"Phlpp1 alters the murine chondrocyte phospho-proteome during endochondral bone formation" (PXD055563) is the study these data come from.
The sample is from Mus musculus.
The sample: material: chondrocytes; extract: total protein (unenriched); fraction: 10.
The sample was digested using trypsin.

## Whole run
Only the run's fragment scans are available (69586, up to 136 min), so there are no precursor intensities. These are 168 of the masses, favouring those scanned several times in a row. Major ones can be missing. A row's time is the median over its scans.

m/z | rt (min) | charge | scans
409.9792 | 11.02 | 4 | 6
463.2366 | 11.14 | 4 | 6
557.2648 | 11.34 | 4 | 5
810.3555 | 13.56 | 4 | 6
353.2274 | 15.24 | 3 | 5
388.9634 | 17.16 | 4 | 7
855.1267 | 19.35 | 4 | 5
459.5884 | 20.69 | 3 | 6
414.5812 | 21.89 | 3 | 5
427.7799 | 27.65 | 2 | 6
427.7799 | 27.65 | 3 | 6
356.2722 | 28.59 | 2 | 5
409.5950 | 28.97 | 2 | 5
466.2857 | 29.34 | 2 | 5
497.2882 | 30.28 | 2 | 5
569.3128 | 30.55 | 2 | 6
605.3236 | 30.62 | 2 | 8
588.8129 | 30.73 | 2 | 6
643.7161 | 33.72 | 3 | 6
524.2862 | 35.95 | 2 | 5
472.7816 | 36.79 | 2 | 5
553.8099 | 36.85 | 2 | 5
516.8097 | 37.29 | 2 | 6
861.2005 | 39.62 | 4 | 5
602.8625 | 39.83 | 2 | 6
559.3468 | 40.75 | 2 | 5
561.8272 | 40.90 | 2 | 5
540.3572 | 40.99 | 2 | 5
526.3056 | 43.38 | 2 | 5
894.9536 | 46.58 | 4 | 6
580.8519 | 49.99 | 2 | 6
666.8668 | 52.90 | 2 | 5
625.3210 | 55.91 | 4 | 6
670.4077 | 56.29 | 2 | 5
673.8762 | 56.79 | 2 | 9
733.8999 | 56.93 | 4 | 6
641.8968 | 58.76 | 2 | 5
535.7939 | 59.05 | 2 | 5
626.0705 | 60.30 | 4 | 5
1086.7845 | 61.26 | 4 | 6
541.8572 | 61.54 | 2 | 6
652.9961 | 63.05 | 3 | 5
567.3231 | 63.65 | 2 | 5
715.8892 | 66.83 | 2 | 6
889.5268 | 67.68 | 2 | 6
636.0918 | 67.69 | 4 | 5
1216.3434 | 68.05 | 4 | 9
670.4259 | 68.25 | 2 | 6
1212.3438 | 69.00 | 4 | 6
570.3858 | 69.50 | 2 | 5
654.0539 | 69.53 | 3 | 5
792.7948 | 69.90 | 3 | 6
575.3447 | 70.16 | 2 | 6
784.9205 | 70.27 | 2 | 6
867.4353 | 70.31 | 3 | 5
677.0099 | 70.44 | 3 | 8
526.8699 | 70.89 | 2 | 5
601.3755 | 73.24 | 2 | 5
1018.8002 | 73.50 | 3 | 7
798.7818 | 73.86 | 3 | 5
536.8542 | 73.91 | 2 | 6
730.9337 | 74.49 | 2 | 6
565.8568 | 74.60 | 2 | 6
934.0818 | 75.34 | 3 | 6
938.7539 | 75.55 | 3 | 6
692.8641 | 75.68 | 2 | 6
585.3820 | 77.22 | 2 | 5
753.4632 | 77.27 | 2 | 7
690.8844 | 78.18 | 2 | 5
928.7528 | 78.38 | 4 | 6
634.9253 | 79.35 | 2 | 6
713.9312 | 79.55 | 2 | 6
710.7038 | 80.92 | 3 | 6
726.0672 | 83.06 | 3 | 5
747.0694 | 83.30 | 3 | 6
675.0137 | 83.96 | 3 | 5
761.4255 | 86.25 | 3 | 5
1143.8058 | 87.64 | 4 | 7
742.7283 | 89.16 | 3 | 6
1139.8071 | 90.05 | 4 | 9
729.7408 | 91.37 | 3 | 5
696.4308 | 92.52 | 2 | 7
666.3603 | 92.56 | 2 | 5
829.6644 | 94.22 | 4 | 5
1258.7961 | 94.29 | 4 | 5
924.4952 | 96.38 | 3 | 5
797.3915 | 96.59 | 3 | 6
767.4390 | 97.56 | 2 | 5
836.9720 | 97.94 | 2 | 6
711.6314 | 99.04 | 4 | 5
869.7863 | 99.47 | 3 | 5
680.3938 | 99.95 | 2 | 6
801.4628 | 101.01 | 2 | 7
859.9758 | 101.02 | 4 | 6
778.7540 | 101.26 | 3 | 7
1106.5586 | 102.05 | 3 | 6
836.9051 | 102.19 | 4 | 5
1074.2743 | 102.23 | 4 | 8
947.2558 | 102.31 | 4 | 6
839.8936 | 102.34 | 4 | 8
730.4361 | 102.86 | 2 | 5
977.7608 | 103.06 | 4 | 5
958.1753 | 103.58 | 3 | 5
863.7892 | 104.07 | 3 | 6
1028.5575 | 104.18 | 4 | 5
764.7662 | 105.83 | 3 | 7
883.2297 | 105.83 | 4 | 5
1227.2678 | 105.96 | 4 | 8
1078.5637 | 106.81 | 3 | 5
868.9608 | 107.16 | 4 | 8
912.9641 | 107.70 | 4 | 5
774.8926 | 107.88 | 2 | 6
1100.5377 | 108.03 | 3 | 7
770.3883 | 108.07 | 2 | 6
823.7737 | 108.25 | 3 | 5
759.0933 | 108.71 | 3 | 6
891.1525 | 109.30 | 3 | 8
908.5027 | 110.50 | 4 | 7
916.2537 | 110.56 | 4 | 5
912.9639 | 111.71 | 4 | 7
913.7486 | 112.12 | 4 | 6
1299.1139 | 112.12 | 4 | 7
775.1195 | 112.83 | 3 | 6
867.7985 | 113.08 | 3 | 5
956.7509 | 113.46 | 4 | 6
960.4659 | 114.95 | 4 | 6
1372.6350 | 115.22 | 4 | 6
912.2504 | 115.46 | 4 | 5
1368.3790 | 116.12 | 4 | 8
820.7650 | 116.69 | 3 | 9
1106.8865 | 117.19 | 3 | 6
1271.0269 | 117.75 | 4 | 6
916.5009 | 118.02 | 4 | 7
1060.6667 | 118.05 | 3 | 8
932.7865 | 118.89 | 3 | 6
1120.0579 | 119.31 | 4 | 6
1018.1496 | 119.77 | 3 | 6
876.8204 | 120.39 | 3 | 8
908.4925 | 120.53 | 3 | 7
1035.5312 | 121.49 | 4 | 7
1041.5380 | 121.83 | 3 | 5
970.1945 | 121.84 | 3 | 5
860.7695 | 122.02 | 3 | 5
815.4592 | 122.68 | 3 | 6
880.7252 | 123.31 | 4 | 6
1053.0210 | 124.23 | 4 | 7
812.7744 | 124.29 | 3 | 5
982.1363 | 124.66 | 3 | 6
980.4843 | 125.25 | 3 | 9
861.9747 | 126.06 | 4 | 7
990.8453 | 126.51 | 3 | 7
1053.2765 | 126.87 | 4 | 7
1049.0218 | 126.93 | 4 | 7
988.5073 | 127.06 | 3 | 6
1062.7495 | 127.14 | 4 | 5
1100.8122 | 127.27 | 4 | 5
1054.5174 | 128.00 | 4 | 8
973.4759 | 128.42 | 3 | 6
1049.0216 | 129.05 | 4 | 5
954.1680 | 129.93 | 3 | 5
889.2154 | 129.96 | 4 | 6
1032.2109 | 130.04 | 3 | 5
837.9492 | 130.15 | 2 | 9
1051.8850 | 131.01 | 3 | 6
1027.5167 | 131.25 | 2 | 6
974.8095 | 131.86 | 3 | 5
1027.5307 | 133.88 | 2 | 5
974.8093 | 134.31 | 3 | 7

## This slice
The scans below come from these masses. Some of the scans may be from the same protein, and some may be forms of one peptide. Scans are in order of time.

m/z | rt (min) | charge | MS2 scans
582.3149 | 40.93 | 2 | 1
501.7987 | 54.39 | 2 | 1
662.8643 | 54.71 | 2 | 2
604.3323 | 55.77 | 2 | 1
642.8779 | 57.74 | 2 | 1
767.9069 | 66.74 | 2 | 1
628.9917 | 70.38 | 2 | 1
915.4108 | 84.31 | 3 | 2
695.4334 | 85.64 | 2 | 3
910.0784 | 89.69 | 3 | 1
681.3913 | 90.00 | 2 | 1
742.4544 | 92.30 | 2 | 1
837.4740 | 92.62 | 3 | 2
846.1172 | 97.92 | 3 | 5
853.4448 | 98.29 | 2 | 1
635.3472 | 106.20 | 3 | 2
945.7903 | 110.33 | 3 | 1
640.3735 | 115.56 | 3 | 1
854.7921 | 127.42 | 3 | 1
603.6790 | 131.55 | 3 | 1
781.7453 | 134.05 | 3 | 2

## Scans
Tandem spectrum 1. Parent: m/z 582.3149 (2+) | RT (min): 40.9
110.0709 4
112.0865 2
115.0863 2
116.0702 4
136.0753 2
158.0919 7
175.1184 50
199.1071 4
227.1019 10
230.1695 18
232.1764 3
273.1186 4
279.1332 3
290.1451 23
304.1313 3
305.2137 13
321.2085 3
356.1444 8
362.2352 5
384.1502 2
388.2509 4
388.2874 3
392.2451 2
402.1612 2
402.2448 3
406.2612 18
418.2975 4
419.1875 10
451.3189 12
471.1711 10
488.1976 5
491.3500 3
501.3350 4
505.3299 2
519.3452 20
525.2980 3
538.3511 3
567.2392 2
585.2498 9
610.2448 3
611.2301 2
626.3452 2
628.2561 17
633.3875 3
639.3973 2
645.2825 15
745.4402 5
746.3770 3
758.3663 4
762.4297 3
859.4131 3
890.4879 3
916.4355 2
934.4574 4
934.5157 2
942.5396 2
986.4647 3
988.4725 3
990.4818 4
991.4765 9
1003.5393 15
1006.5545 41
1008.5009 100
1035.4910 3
Top hit: [TMTpro]-TLEPEDR (likely, 70%); or anything else (long shot, 30%)
Assignments: 112.0865 (imm R-NH3) | 158.0919 (y1-NH3) | 175.1184 (y1) | 273.1186 (y2-NH3) | 290.1451 (y2) | 305.2137 (tag ion) | 356.1444 (int(EPE)) | 402.1612 (y3-NH3) | 406.2612 (b1) | 419.1875 (y3) | 471.1711 (int(EPED)) | 491.3500 (a2) | 501.3350 (b2-H2O) | 519.3452 (b2) | 628.2561 (y5-NH3) | 645.2825 (y5) | 745.4402 (b4) | 758.3663 (y6)

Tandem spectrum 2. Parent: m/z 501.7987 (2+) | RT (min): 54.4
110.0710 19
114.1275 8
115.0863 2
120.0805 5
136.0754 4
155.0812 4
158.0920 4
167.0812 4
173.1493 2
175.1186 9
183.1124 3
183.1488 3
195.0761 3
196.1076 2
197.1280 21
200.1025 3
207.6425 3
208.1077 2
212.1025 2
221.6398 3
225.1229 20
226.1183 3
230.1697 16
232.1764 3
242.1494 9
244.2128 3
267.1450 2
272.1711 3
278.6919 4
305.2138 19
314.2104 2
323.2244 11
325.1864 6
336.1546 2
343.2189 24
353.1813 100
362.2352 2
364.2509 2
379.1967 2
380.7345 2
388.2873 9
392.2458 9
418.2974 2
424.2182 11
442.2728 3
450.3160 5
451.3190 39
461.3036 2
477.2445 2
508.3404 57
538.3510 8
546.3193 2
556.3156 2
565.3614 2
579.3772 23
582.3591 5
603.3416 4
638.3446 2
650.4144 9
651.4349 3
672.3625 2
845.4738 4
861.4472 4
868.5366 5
Top hit: ASPPAAGK[TMTpro] (very likely, 90%)
Protein: La-related protein 4B (Larp4b, Q6A0A2)
Assignments: 200.1025 (int(AAG)) | 305.2138 (tag ion) | 325.1864 (a4) | 353.1813 (b4) | 424.2182 (b5) | 451.3190 (y1) | 477.2445 (b6-H2O) | 508.3404 (y2) | 579.3772 (y3) | 650.4144 (y4)

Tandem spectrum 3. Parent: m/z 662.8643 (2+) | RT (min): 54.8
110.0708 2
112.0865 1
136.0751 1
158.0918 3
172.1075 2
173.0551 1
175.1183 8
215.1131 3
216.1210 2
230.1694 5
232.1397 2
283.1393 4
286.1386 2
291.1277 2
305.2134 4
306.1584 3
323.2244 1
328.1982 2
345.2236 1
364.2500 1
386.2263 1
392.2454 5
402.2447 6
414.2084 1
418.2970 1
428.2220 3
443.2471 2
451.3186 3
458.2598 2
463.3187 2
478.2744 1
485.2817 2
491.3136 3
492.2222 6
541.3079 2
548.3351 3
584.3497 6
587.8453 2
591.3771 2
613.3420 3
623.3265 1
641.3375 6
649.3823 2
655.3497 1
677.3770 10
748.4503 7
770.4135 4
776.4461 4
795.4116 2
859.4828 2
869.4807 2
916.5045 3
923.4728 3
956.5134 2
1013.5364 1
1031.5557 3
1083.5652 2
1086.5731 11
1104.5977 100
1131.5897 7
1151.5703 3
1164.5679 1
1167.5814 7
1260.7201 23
Top hit: [TMTpro]-SVGEVM[Oxidation]GIGR (near certain, 99%)
Protein: Multifunctional protein CAD (Cad, B2RQC6)
Assignments: 112.0865 (imm R-NH3) | 158.0918 (y1-NH3) | 175.1183 (y1) | 215.1131 (y2-NH3) | 232.1397 (y2) | 305.2134 (tag ion) | 328.1982 (y3-NH3) | 345.2236 (y3) | 364.2500 (a1) | 392.2454 (b1) | 402.2447 (y4) | 463.3187 (a2) | 485.2817 (y5-CH4SO) | 491.3136 (b2) | 548.3351 (b3) | 584.3497 (y6-CH4SO) | 649.3823 (a4) | 677.3770 (b4) | 748.4503 (a5) | 770.4135 (y8-CH4SO) | 776.4461 (b5) | 859.4828 (b6-CH4SO) | 869.4807 (y9-CH4SO) | 916.5045 (b7-CH4SO) | 923.4728 (b6)

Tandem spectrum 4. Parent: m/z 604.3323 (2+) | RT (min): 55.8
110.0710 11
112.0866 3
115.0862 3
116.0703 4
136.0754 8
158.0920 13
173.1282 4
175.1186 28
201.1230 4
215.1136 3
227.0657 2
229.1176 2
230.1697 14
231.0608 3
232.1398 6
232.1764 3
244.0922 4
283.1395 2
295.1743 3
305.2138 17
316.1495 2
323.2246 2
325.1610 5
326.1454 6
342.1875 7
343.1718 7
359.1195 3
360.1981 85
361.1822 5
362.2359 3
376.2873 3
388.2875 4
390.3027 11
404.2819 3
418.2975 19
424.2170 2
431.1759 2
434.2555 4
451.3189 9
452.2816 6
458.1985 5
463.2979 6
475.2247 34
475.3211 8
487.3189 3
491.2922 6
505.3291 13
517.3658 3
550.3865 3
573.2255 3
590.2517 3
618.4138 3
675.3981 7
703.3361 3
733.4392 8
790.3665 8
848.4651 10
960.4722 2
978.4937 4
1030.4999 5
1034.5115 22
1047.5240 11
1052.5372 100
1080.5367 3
Top hit: [TMTpro]-LSIDDQGR (near certain, 99%)
Protein: Tetratricopeptide repeat protein 4 (Ttc4, Q8R3H9)
Assignments: 112.0866 (imm R-NH3) | 158.0920 (y1-NH3) | 173.1282 (int(SI-CO)) | 175.1186 (y1) | 201.1230 (int(SI)) | 215.1136 (y2-NH3) | 229.1176 (int(ID)) | 231.0608 (int(DD)) | 232.1398 (y2) | 244.0922 (int(DQ)) | 305.2138 (tag ion) | 316.1495 (int(SID)) | 342.1875 (y3-H2O) | 343.1718 (y3-NH3) | 359.1195 (int(DDQ)) | 360.1981 (y3) | 390.3027 (a1) | 418.2975 (b1) | 431.1759 (int(SIDD)) | 458.1985 (y4-NH3) | 475.2247 (y4) | 487.3189 (b2-H2O) | 505.3291 (b2) | 573.2255 (y5-NH3) | 590.2517 (y5) | 618.4138 (b3) | 703.3361 (y6) | 733.4392 (b4) | 790.3665 (y7) | 848.4651 (b5)

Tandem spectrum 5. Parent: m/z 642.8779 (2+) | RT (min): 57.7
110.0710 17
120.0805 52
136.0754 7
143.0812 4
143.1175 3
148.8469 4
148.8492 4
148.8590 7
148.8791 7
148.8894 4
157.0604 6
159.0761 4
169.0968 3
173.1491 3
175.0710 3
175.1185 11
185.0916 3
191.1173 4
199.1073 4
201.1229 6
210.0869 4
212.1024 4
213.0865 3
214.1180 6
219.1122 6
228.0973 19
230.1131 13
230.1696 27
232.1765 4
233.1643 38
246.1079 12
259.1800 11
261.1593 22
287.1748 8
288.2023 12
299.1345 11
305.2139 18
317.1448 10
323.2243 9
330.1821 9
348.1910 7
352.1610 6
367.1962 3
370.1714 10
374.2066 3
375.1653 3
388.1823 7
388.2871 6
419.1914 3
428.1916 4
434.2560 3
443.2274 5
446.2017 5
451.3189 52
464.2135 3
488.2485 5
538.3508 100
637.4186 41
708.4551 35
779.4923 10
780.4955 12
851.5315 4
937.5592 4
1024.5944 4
Top hit: FLSSAAAVSK[TMTpro] (near certain, 99%)
Protein: Multifunctional protein CAD (Cad, B2RQC6)
Assignments: 120.0805 (imm F) | 143.0812 (int(AA)) | 157.0604 (int(SS-H2O)) | 159.0761 (int(SA)) | 175.0710 (int(SS)) | 201.1229 (int(LS)) | 212.1024 (int(SAA-H2O)) | 214.1180 (int(AAA)) | 228.0973 (int(SSA-H2O)) | 230.1131 (int(SAA)) | 233.1643 (a2) | 246.1079 (int(SSA)) | 261.1593 (b2) | 305.2139 (tag ion) | 317.1448 (int(SSAA)) | 330.1821 (b3-H2O) | 348.1910 (b3) | 451.3189 (y1) | 488.2485 (b5-H2O) | 538.3508 (y2) | 637.4186 (y3) | 708.4551 (y4) | 779.4923 (y5) | 937.5592 (y7) | 1024.5944 (y8)

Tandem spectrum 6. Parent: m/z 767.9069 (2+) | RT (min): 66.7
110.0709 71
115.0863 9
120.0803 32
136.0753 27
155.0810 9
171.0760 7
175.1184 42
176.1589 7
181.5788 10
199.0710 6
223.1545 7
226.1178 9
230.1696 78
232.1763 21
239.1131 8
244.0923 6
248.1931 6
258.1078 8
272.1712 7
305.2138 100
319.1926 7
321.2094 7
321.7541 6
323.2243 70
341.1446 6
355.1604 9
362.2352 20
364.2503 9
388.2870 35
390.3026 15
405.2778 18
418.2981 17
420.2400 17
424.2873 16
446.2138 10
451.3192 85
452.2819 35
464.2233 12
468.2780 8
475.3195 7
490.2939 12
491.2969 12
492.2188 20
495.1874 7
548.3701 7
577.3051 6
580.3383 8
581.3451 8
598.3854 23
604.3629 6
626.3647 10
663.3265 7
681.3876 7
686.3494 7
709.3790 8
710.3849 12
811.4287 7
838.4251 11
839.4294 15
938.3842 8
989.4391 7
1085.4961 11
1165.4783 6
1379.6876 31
Top hit: [TMTpro]-FQEEMDK[TMTpro] (long shot, 30%); or anything else (likely, 70%)
Protein: Nucleolar GTP-binding protein 2 (Gnl2, Q99LH1), if the peptide is right
Assignments: 120.0803 (imm F) | 305.2138 (tag ion) | 424.2873 (a1) | 451.3192 (y1) | 452.2819 (b1) | 580.3383 (b2) | 681.3876 (a3) | 709.3790 (b3) | 838.4251 (b4)

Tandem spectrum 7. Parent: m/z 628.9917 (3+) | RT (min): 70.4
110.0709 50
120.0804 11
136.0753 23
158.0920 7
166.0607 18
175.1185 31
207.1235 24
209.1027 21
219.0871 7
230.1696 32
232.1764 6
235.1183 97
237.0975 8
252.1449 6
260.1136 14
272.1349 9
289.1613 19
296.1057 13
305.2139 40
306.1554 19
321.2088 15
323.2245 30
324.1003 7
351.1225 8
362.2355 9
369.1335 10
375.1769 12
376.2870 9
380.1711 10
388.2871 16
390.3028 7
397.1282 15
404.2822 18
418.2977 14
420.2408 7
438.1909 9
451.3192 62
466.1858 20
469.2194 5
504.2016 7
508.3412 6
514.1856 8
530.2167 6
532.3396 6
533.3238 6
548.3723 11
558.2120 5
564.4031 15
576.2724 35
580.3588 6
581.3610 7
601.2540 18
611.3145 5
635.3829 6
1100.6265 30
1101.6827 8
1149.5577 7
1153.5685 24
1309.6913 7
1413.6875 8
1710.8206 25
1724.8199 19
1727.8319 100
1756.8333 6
Top hit: [TMTpro]-VLGTSPEAIDSAENR with a sodium ion in place of a proton (+21.982 Da); the site is not settled (toss-up, 40%); or anything else (toss-up, 60%)
Protein: Multifunctional protein CAD (Cad, B2RQC6), if the peptide is right
Assignments: 158.0920 (y1-NH3) | 175.1185 (y1) | 272.1349 (y2-NH3) | 289.1613 (y2) | 305.2139 (tag ion) | 376.2870 (a1) | 404.2822 (b1) | 576.2724 (y5) | 1309.6913 (b10)

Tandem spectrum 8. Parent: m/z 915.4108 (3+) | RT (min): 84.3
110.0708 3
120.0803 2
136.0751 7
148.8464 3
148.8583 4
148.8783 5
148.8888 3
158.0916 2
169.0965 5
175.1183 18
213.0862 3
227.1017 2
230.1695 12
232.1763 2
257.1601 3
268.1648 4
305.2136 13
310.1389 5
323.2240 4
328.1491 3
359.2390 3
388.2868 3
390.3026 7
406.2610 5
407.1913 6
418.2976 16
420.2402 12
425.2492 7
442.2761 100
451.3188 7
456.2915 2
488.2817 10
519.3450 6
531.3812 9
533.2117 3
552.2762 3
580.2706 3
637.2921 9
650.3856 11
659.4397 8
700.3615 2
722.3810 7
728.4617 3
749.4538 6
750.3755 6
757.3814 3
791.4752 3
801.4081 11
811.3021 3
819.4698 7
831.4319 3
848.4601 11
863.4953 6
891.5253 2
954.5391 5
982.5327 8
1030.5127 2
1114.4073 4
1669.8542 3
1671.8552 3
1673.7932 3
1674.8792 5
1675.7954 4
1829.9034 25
Top hit: [TMTpro]-TIMVNYNPETVSTDYDM[Oxidation]C[Carbamidomethyl]DR (very likely, 90%)
Protein: Multifunctional protein CAD (Cad, B2RQC6)
Assignments: 136.0751 (imm Y) | 158.0916 (y1-NH3) | 175.1183 (y1) | 305.2136 (tag ion) | 406.2610 (b1) | 519.3450 (b2) | 533.2117 (y4-CH4SO) | 650.3856 (b3) | 749.4538 (b4) | 811.3021 (y6-CH4SO) | 863.4953 (b5) | 1114.4073 (y9-CH4SO)

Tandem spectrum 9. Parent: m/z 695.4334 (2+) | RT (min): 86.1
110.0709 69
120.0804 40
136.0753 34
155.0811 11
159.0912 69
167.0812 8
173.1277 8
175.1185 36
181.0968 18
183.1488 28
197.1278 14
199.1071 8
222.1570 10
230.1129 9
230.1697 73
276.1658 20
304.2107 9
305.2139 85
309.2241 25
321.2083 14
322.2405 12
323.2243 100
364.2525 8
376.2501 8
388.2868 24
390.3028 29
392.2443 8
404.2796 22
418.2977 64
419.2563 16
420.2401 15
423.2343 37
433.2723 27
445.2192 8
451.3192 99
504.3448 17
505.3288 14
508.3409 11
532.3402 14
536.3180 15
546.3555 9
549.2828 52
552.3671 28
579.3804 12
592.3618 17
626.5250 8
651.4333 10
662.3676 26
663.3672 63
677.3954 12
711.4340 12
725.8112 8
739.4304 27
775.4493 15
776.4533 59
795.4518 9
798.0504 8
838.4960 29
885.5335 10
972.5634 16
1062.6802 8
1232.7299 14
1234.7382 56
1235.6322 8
Top hit: [TMTpro]-LSSFVTK[TMTpro] (near certain, 99%)
Protein: Multifunctional protein CAD (Cad, B2RQC6) (or a close relative)
Assignments: 120.0804 (imm F) | 305.2139 (tag ion) | 390.3028 (a1) | 418.2977 (b1) | 451.3192 (y1) | 505.3288 (b2) | 552.3671 (y2) | 592.3618 (b3) | 651.4333 (y3) | 711.4340 (a4) | 739.4304 (b4) | 838.4960 (b5) | 885.5335 (y5) | 972.5634 (y6)

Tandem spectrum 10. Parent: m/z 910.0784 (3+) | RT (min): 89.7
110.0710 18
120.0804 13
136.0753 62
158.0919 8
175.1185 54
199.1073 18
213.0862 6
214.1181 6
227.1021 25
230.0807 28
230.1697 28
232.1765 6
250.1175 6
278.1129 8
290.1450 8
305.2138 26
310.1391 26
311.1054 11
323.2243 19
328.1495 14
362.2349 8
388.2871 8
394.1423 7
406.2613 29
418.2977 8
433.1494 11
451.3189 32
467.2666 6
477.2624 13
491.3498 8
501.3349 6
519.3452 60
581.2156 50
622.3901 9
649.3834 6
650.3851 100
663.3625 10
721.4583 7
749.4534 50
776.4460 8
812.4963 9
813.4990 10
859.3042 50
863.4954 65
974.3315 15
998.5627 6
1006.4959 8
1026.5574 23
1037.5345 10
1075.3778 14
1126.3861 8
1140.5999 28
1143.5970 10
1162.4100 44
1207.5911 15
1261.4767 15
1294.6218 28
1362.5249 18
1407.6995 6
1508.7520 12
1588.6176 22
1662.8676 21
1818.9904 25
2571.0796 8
Compared with scan 8, this peptide measures about 16.00 Da lighter. The peaks in common include that scan's b1, b2, b3, b4, b5 and y1.
Top hit: [TMTpro]-TIMVNYNPETVSTDYDMC[Carbamidomethyl]DR (near certain, 99%)
Protein: Multifunctional protein CAD (Cad, B2RQC6)
Assignments: 136.0753 (imm Y) | 158.0919 (y1-NH3) | 175.1185 (y1) | 199.1073 (int(PE-CO)) | 214.1181 (int(VN)) | 227.1021 (int(PE)) | 250.1175 (int(NY-CO)) | 278.1129 (int(NY)) | 290.1450 (y2) | 305.2138 (tag ion) | 310.1391 (int(PET-H2O)) | 328.1495 (int(PET)) | 406.2613 (b1) | 433.1494 (y3-NH3) | 491.3498 (a2) | 501.3349 (b2-H2O) | 519.3452 (b2) | 581.2156 (y4) | 622.3901 (a3) | 650.3851 (b3) | 721.4583 (a4) | 749.4534 (b4) | 859.3042 (y6) | 863.4954 (b5) | 974.3315 (y7) | 998.5627 (a6) | 1026.5574 (b6) | 1075.3778 (y8) | 1140.5999 (b7) | 1162.4100 (y9) | 1261.4767 (y10) | 1362.5249 (y11) | 1588.6176 (y13)

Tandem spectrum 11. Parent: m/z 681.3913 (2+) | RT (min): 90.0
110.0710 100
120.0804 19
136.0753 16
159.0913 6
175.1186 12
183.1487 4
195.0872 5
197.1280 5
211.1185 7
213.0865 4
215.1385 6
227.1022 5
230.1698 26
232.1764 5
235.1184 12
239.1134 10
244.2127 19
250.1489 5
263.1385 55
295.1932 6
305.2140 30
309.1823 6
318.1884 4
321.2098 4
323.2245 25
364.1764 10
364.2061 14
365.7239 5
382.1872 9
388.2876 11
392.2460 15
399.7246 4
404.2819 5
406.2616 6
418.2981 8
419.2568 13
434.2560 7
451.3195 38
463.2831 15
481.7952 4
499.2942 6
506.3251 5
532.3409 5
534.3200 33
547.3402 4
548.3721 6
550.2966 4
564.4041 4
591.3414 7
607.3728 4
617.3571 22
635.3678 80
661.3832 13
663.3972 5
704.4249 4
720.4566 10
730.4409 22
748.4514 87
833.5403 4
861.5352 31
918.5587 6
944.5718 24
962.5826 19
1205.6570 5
Top hit: [TMTpro]-SAATLITHPF (near certain, 99%)
Protein: Mitochondrial carrier homolog 2 (Mtch2, Q791V5)
Assignments: 110.0710 (imm H) | 120.0804 (imm F) | 197.1280 (int(TL-H2O)) | 211.1185 (int(TH-CO)) | 215.1385 (int(TL)) | 235.1184 (int(HP)) | 239.1134 (int(TH)) | 263.1385 (y2) | 305.2140 (tag ion) | 364.2061 (y6²⁺) | 382.1872 (y3-H2O) | 392.2460 (b1) | 463.2831 (b2) | 506.3251 (a3) | 534.3200 (b3) | 607.3728 (a4) | 617.3571 (b4-H2O) | 635.3678 (b4) | 720.4566 (a5) | 730.4409 (b5-H2O) | 748.4514 (b5) | 833.5403 (a6) | 861.5352 (b6) | 944.5718 (b7-H2O) | 962.5826 (b7)

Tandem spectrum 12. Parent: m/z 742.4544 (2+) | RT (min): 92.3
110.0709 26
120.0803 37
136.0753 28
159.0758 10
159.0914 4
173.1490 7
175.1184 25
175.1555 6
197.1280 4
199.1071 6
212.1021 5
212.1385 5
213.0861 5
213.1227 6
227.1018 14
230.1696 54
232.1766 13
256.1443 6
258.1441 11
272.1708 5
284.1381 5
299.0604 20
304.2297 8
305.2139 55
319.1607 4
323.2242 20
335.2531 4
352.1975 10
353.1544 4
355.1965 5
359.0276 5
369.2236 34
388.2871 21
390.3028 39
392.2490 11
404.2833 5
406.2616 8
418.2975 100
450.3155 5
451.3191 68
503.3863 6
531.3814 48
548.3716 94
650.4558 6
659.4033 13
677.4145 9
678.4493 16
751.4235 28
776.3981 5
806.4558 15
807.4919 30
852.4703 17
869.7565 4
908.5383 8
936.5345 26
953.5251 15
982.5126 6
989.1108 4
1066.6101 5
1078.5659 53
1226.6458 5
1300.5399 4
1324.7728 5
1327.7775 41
Top hit: [TMTpro]-LIFEEPK[TMTpro] (near certain, 99%)
Protein: E3 ubiquitin-protein ligase TRIM56 (Trim56, A0A0R4J0Q6)
Assignments: 120.0803 (imm F) | 199.1071 (int(EP-CO)) | 227.1018 (int(EP)) | 305.2139 (tag ion) | 390.3028 (a1) | 418.2975 (b1) | 451.3191 (y1) | 503.3863 (a2) | 531.3814 (b2) | 548.3716 (y2) | 650.4558 (a3) | 659.4033 (y3-H2O) | 677.4145 (y3) | 678.4493 (b3) | 806.4558 (y4) | 807.4919 (b4) | 908.5383 (a5) | 936.5345 (b5) | 953.5251 (y5) | 1066.6101 (y6)

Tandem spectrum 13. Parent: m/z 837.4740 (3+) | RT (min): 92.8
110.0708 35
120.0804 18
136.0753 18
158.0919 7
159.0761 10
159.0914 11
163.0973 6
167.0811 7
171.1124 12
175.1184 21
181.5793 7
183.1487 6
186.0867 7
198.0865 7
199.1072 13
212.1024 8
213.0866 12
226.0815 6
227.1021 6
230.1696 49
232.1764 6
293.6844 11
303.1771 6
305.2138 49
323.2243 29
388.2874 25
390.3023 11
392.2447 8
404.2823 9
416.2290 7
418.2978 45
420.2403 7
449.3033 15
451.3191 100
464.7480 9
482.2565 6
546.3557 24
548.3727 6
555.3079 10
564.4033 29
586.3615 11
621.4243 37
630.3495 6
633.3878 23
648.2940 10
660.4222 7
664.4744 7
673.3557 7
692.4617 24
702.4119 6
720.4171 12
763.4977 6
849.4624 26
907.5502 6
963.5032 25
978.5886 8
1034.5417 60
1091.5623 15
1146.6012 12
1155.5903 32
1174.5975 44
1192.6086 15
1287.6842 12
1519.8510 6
Top hit: [TMTpro]-LGASSENAGTLGAVAGSAAGLK[TMTpro] (near certain, 99%)
Protein: Multifunctional protein CAD (Cad, B2RQC6)
Assignments: 158.0919 (int(NA-CO)) | 159.0761 (int(AS)) | 171.1124 (int(LG)) | 186.0867 (int(NA)) | 305.2138 (tag ion) | 390.3023 (a1) | 418.2978 (b1) | 451.3191 (y1) | 546.3557 (b3) | 564.4033 (y2) | 621.4243 (y3) | 633.3878 (b4) | 692.4617 (y4) | 702.4119 (b5-H2O) | 720.4171 (b5) | 763.4977 (y5) | 849.4624 (b6) | 907.5502 (y7) | 963.5032 (b7) | 978.5886 (y8) | 1034.5417 (b8) | 1091.5623 (b9) | 1174.5975 (b10-H2O) | 1192.6086 (b10) | 1287.6842 (b11-H2O)

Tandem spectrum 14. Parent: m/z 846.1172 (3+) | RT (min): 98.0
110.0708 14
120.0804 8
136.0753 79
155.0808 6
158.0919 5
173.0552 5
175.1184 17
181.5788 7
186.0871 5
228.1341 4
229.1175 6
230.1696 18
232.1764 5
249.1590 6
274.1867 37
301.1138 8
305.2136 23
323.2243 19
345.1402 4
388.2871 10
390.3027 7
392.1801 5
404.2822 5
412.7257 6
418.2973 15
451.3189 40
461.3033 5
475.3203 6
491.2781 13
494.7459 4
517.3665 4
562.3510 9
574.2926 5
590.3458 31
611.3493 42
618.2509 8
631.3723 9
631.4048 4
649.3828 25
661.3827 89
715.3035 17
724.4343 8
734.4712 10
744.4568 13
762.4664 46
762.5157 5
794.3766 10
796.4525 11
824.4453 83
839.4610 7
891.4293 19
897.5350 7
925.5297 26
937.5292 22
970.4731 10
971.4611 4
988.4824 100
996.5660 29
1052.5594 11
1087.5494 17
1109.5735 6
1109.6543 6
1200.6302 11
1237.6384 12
Top hit: [TMTpro]-GEVAYIDGQVLVPPGYGQDVR (near certain, 99%)
Protein: Multifunctional protein CAD (Cad, B2RQC6)
Assignments: 136.0753 (imm Y) | 155.0808 (int(PG)) | 158.0919 (y1-NH3) | 173.0552 (int(DG)) | 175.1184 (y1) | 186.0871 (int(GQ)) | 228.1341 (int(QV)) | 229.1175 (int(EV)) | 274.1867 (y2) | 301.1138 (int(DGQ)) | 305.2136 (tag ion) | 392.1801 (int(YID)) | 491.2781 (b2) | 494.7459 (y9²⁺) | 562.3510 (a3) | 574.2926 (y5) | 590.3458 (b3) | 618.2509 (int(PGYGQD)) | 661.3827 (b4) | 794.3766 (y7) | 796.4525 (a5) | 824.4453 (b5) | 891.4293 (y8) | 937.5292 (b6) | 970.4731 (y9-H2O) | 971.4611 (y9-NH3) | 988.4824 (y9) | 1052.5594 (b7) | 1087.5494 (y10) | 1109.5735 (b8) | 1200.6302 (y11) | 1237.6384 (b9)

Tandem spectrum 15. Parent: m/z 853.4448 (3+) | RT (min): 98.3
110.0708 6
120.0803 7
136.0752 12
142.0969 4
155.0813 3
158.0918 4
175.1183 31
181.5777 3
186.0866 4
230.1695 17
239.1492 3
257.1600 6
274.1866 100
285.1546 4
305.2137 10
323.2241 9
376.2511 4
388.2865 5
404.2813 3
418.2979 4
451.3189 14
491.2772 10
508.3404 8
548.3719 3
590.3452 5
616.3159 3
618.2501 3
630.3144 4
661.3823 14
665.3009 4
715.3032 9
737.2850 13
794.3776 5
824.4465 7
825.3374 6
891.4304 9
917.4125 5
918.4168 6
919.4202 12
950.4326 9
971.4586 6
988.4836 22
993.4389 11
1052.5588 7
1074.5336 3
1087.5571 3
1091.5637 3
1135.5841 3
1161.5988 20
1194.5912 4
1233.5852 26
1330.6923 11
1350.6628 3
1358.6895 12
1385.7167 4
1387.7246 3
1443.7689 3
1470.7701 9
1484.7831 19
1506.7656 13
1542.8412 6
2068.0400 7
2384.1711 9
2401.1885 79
Against scan 14, this peptide measures about 21.98 Da heavier. The peaks in common include that scan's b4, b5, y1, y2, y7, y8, y9 and y10. Moved by the same mass: that scan's b7 to 1074.5336.
Top hit: [TMTpro]-GEVAYIDGQVLVPPGYGQDVR + a sodium ion in place of a proton (+21.982 Da) (site open) (very likely, 90%)
Protein: Multifunctional protein CAD (Cad, B2RQC6)
Assignments: 136.0752 (imm Y) | 155.0813 (int(PG)) | 158.0918 (y1-NH3) | 175.1183 (y1) | 186.0866 (int(GQ)) | 257.1600 (y2-NH3) | 274.1866 (y2) | 285.1546 (int(GQV)) | 305.2137 (tag ion) | 491.2772 (b2) | 590.3452 (b3) | 618.2501 (int(PGYGQD)) | 661.3823 (b4) | 794.3776 (y7) | 824.4465 (b5) | 891.4304 (y8) | 971.4586 (y9-NH3) | 988.4836 (y9) | 1074.5336 (b7) | 1087.5571 (y10) | 1330.6923 (a10) | 1358.6895 (b10) | 1484.7831 (y14) | 2068.0400 (y19)

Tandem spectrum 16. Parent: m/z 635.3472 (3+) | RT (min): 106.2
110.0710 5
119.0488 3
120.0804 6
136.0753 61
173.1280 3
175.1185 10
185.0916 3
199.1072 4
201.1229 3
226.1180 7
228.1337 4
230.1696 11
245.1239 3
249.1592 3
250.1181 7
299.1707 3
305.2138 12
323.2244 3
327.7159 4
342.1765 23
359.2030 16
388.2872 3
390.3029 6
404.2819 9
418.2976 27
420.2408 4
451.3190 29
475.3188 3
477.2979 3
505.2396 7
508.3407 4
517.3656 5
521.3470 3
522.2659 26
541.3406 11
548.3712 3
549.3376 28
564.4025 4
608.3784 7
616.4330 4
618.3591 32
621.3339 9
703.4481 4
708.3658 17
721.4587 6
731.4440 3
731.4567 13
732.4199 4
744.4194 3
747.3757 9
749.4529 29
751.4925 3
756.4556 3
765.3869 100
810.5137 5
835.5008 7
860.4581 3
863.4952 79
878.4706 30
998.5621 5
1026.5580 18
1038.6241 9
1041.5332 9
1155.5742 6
Top hit: [TMTpro]-LMSINYLGSVYPSR (near certain, 99%)
Protein: 3-ketodihydrosphingosine reductase (Kdsr, Q6GV12)
Assignments: 136.0753 (imm Y) | 173.1280 (int(SI-CO)) | 175.1185 (y1) | 185.0916 (int(PS)) | 201.1229 (int(SI)) | 228.1337 (int(IN)) | 245.1239 (y2-NH3) | 305.2138 (tag ion) | 342.1765 (y3-NH3) | 359.2030 (y3) | 390.3029 (a1) | 418.2976 (b1) | 505.2396 (y4-NH3) | 521.3470 (a2) | 522.2659 (y4) | 549.3376 (b2) | 608.3784 (a3) | 618.3591 (b3-H2O) | 621.3339 (y5) | 708.3658 (y6) | 721.4587 (a4) | 731.4440 (b4-H2O) | 747.3757 (y7-H2O) | 749.4529 (b4) | 765.3869 (y7) | 835.5008 (a5) | 860.4581 (y8-H2O) | 863.4952 (b5) | 878.4706 (y8) | 998.5621 (a6) | 1026.5580 (b6) | 1041.5332 (y9) | 1155.5742 (y10)

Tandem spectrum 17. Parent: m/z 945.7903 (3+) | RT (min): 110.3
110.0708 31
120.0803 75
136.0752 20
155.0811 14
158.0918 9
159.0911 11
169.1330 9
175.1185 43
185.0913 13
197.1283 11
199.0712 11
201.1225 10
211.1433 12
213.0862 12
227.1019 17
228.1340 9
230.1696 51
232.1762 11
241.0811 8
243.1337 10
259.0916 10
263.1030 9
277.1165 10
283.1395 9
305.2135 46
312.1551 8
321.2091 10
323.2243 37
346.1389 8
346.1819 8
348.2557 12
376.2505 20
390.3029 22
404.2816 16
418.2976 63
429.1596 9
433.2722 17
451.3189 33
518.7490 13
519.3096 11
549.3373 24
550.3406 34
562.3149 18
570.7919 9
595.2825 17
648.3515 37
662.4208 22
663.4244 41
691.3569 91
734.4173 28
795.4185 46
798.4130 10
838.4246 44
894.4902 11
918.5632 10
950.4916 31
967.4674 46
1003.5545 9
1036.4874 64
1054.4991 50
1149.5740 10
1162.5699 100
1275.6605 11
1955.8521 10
Top hit: [TMTpro]-QEEFESIEEALPDTDVLYM[Oxidation]TR (very likely, 90%)
Protein: Multifunctional protein CAD (Cad, B2RQC6)
Assignments: 120.0803 (imm F) | 136.0752 (imm Y) | 158.0918 (y1-NH3) | 175.1185 (y1) | 305.2135 (tag ion) | 429.1596 (int(PDTD)) | 433.2722 (b1) | 562.3149 (b2) | 691.3569 (b3) | 734.4173 (y6-CH4SO) | 798.4130 (y6) | 838.4246 (b4) | 950.4916 (y8-CH4SO) | 967.4674 (b5) | 1036.4874 (b6-H2O) | 1054.4991 (b6) | 1149.5740 (b7-H2O) | 1162.5699 (y10-CH4SO) | 1275.6605 (y11-CH4SO)

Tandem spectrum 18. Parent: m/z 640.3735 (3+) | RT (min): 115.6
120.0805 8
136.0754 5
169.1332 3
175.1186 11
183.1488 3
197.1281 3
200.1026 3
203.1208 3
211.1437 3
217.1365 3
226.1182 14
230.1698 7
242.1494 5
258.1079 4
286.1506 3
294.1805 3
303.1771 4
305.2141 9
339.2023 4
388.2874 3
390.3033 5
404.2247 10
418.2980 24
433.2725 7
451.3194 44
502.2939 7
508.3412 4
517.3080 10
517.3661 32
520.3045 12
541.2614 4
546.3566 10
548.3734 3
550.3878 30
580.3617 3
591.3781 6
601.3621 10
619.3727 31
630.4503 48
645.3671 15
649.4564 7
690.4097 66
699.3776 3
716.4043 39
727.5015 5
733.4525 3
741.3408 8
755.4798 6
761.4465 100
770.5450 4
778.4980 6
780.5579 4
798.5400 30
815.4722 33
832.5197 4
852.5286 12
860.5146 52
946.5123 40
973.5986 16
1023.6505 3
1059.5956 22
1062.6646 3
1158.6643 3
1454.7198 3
Top hit: [TMTpro]-QSVAAVLMVAQLTQR (near certain, 99%)
Protein: Multifunctional protein CAD (Cad, B2RQC6)
Assignments: 175.1186 (y1) | 200.1026 (int(AQ)) | 242.1494 (int(QL)) | 286.1506 (y2-NH3) | 303.1771 (y2) | 305.2141 (tag ion) | 404.2247 (y3) | 433.2725 (b1) | 502.2939 (b2-H2O) | 517.3080 (y4) | 520.3045 (b2) | 591.3781 (a3) | 601.3621 (b3-H2O) | 619.3727 (b3) | 645.3671 (y5) | 690.4097 (b4) | 699.3776 (y6-NH3) | 716.4043 (y6) | 733.4525 (a5) | 761.4465 (b5) | 815.4722 (y7) | 832.5197 (a6) | 860.5146 (b6) | 946.5123 (y8) | 973.5986 (b7) | 1059.5956 (y9) | 1158.6643 (y10)

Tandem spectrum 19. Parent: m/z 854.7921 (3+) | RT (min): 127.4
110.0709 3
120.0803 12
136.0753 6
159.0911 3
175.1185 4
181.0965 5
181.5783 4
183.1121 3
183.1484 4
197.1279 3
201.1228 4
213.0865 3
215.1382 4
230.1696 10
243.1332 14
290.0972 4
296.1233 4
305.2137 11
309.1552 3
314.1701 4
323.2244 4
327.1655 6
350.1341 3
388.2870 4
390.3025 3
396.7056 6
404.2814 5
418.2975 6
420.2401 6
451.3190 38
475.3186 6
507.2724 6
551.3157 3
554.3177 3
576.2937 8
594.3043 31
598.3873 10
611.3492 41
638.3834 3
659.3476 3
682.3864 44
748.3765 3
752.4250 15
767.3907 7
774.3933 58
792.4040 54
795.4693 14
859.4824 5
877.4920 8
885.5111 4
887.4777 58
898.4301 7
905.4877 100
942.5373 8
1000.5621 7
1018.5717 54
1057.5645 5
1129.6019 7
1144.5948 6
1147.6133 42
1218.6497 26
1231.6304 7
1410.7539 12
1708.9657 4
Top hit: [TMTpro]-DSSPTLLEALSSDFLAC[Carbamidomethyl]K[TMTpro] (near certain, 99%)
Protein: E3 ubiquitin-protein ligase TRIM56 (Trim56, A0A0R4J0Q6)
Assignments: 120.0803 (imm F) | 183.1121 (int(LS-H2O)) | 197.1279 (int(TL-H2O)) | 201.1228 (int(LS)) | 215.1382 (int(TL)) | 243.1332 (int(LE)) | 290.0972 (int(SSD)) | 305.2137 (tag ion) | 314.1701 (int(LEA)) | 350.1341 (int(SDF)) | 420.2401 (b1) | 451.3190 (y1) | 507.2724 (b2) | 554.3177 (int(PTLLE)) | 576.2937 (b3-H2O) | 594.3043 (b3) | 611.3492 (y2) | 682.3864 (y3) | 774.3933 (b5-H2O) | 792.4040 (b5) | 795.4693 (y4) | 877.4920 (a6) | 887.4777 (b6-H2O) | 905.4877 (b6) | 942.5373 (y5) | 1000.5621 (b7-H2O) | 1018.5717 (b7) | 1057.5645 (y6) | 1129.6019 (b8-H2O) | 1144.5948 (y7) | 1147.6133 (b8) | 1218.6497 (b9) | 1231.6304 (y8)

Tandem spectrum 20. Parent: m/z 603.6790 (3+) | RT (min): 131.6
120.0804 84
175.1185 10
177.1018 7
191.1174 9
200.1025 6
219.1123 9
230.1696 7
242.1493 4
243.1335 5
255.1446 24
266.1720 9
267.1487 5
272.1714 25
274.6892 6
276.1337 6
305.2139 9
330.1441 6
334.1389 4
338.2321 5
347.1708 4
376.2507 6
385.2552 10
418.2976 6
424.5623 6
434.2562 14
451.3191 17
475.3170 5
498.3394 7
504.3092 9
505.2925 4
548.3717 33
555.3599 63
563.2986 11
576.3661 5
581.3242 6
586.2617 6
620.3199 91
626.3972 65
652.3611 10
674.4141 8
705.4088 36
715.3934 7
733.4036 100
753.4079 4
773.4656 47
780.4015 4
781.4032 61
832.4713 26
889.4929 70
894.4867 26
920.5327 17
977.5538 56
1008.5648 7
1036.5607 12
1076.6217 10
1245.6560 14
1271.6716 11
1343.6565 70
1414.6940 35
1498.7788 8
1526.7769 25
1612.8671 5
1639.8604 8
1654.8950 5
Top hit: [TMTpro]-EEGIVGFFAGLIPR (near certain, 99%)
Protein: Mitochondrial carrier homolog 2 (Mtch2, Q791V5)
Assignments: 120.0804 (imm F) | 175.1185 (y1) | 191.1174 (int(FA-CO)) | 219.1123 (int(FA)) | 242.1493 (int(AGL)) | 255.1446 (y2-NH3) | 272.1714 (y2) | 276.1337 (int(FAG)) | 305.2139 (tag ion) | 385.2552 (y3) | 434.2562 (b1) | 498.3394 (y4) | 555.3599 (y5) | 563.2986 (b2) | 620.3199 (b3) | 626.3972 (y6) | 705.4088 (a4) | 715.3934 (b4-H2O) | 733.4036 (b4) | 773.4656 (y7) | 832.4713 (b5) | 889.4929 (b6) | 920.5327 (y8) | 977.5538 (y9) | 1008.5648 (a7) | 1036.5607 (b7) | 1076.6217 (y10)

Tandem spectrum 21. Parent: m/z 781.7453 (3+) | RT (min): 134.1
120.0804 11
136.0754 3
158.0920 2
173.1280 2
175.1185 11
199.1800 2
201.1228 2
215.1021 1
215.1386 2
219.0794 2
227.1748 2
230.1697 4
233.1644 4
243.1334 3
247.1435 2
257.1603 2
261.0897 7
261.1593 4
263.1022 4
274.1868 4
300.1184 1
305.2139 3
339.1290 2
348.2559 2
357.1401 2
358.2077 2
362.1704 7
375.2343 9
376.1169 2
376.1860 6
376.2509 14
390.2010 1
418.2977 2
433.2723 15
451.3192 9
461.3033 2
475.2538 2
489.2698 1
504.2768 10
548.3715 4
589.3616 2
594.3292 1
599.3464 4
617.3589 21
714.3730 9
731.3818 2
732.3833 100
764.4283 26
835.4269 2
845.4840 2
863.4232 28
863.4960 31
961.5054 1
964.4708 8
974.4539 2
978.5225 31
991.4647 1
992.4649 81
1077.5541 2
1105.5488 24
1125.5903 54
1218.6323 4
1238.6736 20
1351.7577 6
Top hit: [TMTpro]-AGPSDMELLFDVFLETVR (near certain, 99%)
Protein: Multifunctional protein CAD (Cad, B2RQC6)
Assignments: 120.0804 (imm F) | 158.0920 (y1-NH3) | 173.1280 (int(TV-CO)) | 175.1185 (y1) | 199.1800 (int(LL-CO)) | 201.1228 (int(TV)) | 215.1021 (int(DV)) | 215.1386 (int(EL-CO)) | 227.1748 (int(LL)) | 233.1644 (int(LF-CO)) | 243.1334 (int(EL)) | 247.1435 (int(VF)) | 257.1603 (y2-NH3) | 261.0897 (int(ME)) | 261.1593 (int(LF)) | 263.1022 (int(FD)) | 274.1868 (y2) | 300.1184 (int(PSD)) | 305.2139 (tag ion) | 348.2559 (a1) | 357.1401 (int(GPSD)) | 358.2077 (y3-NH3) | 362.1704 (int(FDV)) | 375.2343 (y3) | 376.1169 (int(DME)) | 376.1860 (int(LFD)) | 376.2509 (b1) | 390.2010 (int(FLE)) | 433.2723 (b2) | 475.2538 (int(LFDV)) | 489.2698 (int(LLFD)) | 504.2768 (y4) | 589.3616 (a4) | 599.3464 (b4-H2O) | 617.3589 (b4) | 714.3730 (b5-H2O) | 732.3833 (b5) | 764.4283 (y6) | 835.4269 (a6) | 845.4840 (y7-H2O) | 863.4232 (b6) | 863.4960 (y7) | 961.5054 (y8-NH3) | 964.4708 (a7) | 974.4539 (b7-H2O) | 978.5225 (y8) | 992.4649 (b7) | 1077.5541 (a8) | 1105.5488 (b8) | 1125.5903 (y9) | 1218.6323 (b9) | 1238.6736 (y10) | 1351.7577 (y11)

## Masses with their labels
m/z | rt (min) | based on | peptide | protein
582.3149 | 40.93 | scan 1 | [TMTpro]-TLEPEDR (uncertain) | -
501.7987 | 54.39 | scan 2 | ASPPAAGK[TMTpro] | Larp4b
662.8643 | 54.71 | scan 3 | [TMTpro]-SVGEVM[Oxidation]GIGR | Cad
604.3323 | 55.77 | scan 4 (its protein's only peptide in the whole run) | [TMTpro]-LSIDDQGR | Ttc4 (rests on one peptide)
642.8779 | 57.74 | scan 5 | FLSSAAAVSK[TMTpro] | Cad
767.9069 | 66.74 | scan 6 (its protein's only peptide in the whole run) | [TMTpro]-FQEEMDK[TMTpro] (only a guess) | Gnl2, if the peptide is right (rests on one peptide)
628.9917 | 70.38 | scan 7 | [TMTpro]-VLGTSPEAIDSAENR with a sodium ion in place of a proton (+21.982 Da) (unlocalised) (only a guess) | Cad, if the peptide is right
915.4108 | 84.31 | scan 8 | [TMTpro]-TIMVNYNPETVSTDYDM[Oxidation]C[Carbamidomethyl]DR | Cad
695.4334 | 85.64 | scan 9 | [TMTpro]-LSSFVTK[TMTpro] | Cad (or a close relative)
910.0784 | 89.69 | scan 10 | [TMTpro]-TIMVNYNPETVSTDYDMC[Carbamidomethyl]DR | Cad
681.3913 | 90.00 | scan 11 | [TMTpro]-SAATLITHPF | Mtch2
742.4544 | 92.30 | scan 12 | [TMTpro]-LIFEEPK[TMTpro] | Trim56
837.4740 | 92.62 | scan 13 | [TMTpro]-LGASSENAGTLGAVAGSAAGLK[TMTpro] | Cad
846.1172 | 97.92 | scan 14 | [TMTpro]-GEVAYIDGQVLVPPGYGQDVR | Cad
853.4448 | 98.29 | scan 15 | [TMTpro]-GEVAYIDGQVLVPPGYGQDVR and a sodium ion in place of a proton (+21.982 Da), position not fixed by the fragments | Cad
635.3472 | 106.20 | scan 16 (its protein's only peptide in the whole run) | [TMTpro]-LMSINYLGSVYPSR | Kdsr (rests on one peptide)
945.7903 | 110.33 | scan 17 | [TMTpro]-QEEFESIEEALPDTDVLYM[Oxidation]TR | Cad
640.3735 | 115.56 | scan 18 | [TMTpro]-QSVAAVLMVAQLTQR | Cad
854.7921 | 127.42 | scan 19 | [TMTpro]-DSSPTLLEALSSDFLAC[Carbamidomethyl]K[TMTpro] | Trim56
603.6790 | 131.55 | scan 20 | [TMTpro]-EEGIVGFFAGLIPR | Mtch2
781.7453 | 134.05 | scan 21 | [TMTpro]-AGPSDMELLFDVFLETVR | Cad

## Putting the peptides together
- Scans 3, 5, 8, 9, 10, 13, 14, 15, 17, 18 and 21: 9 peptides of Multifunctional protein CAD (Cad, B2RQC6). These scans cover residues 341-358, 761-770, 969-988, 1110-1119, 1405-1411, 1535-1556, 1594-1608, 1790-1810 and 2126-2146 of its 2225 residues. 1 of the peptides could also come from a close relative. Scan 7 may belong here too.
- Scans 11 and 20: 2 peptides of Mitochondrial carrier homolog 2 (Mtch2, Q791V5). These scans cover residues 132-141 and 172-185 of its 303 residues.
- Scans 12 and 19: 2 peptides of E3 ubiquitin-protein ligase TRIM56 (Trim56, A0A0R4J0Q6). These scans cover residues 5-22 and 368-374 of its 734 residues.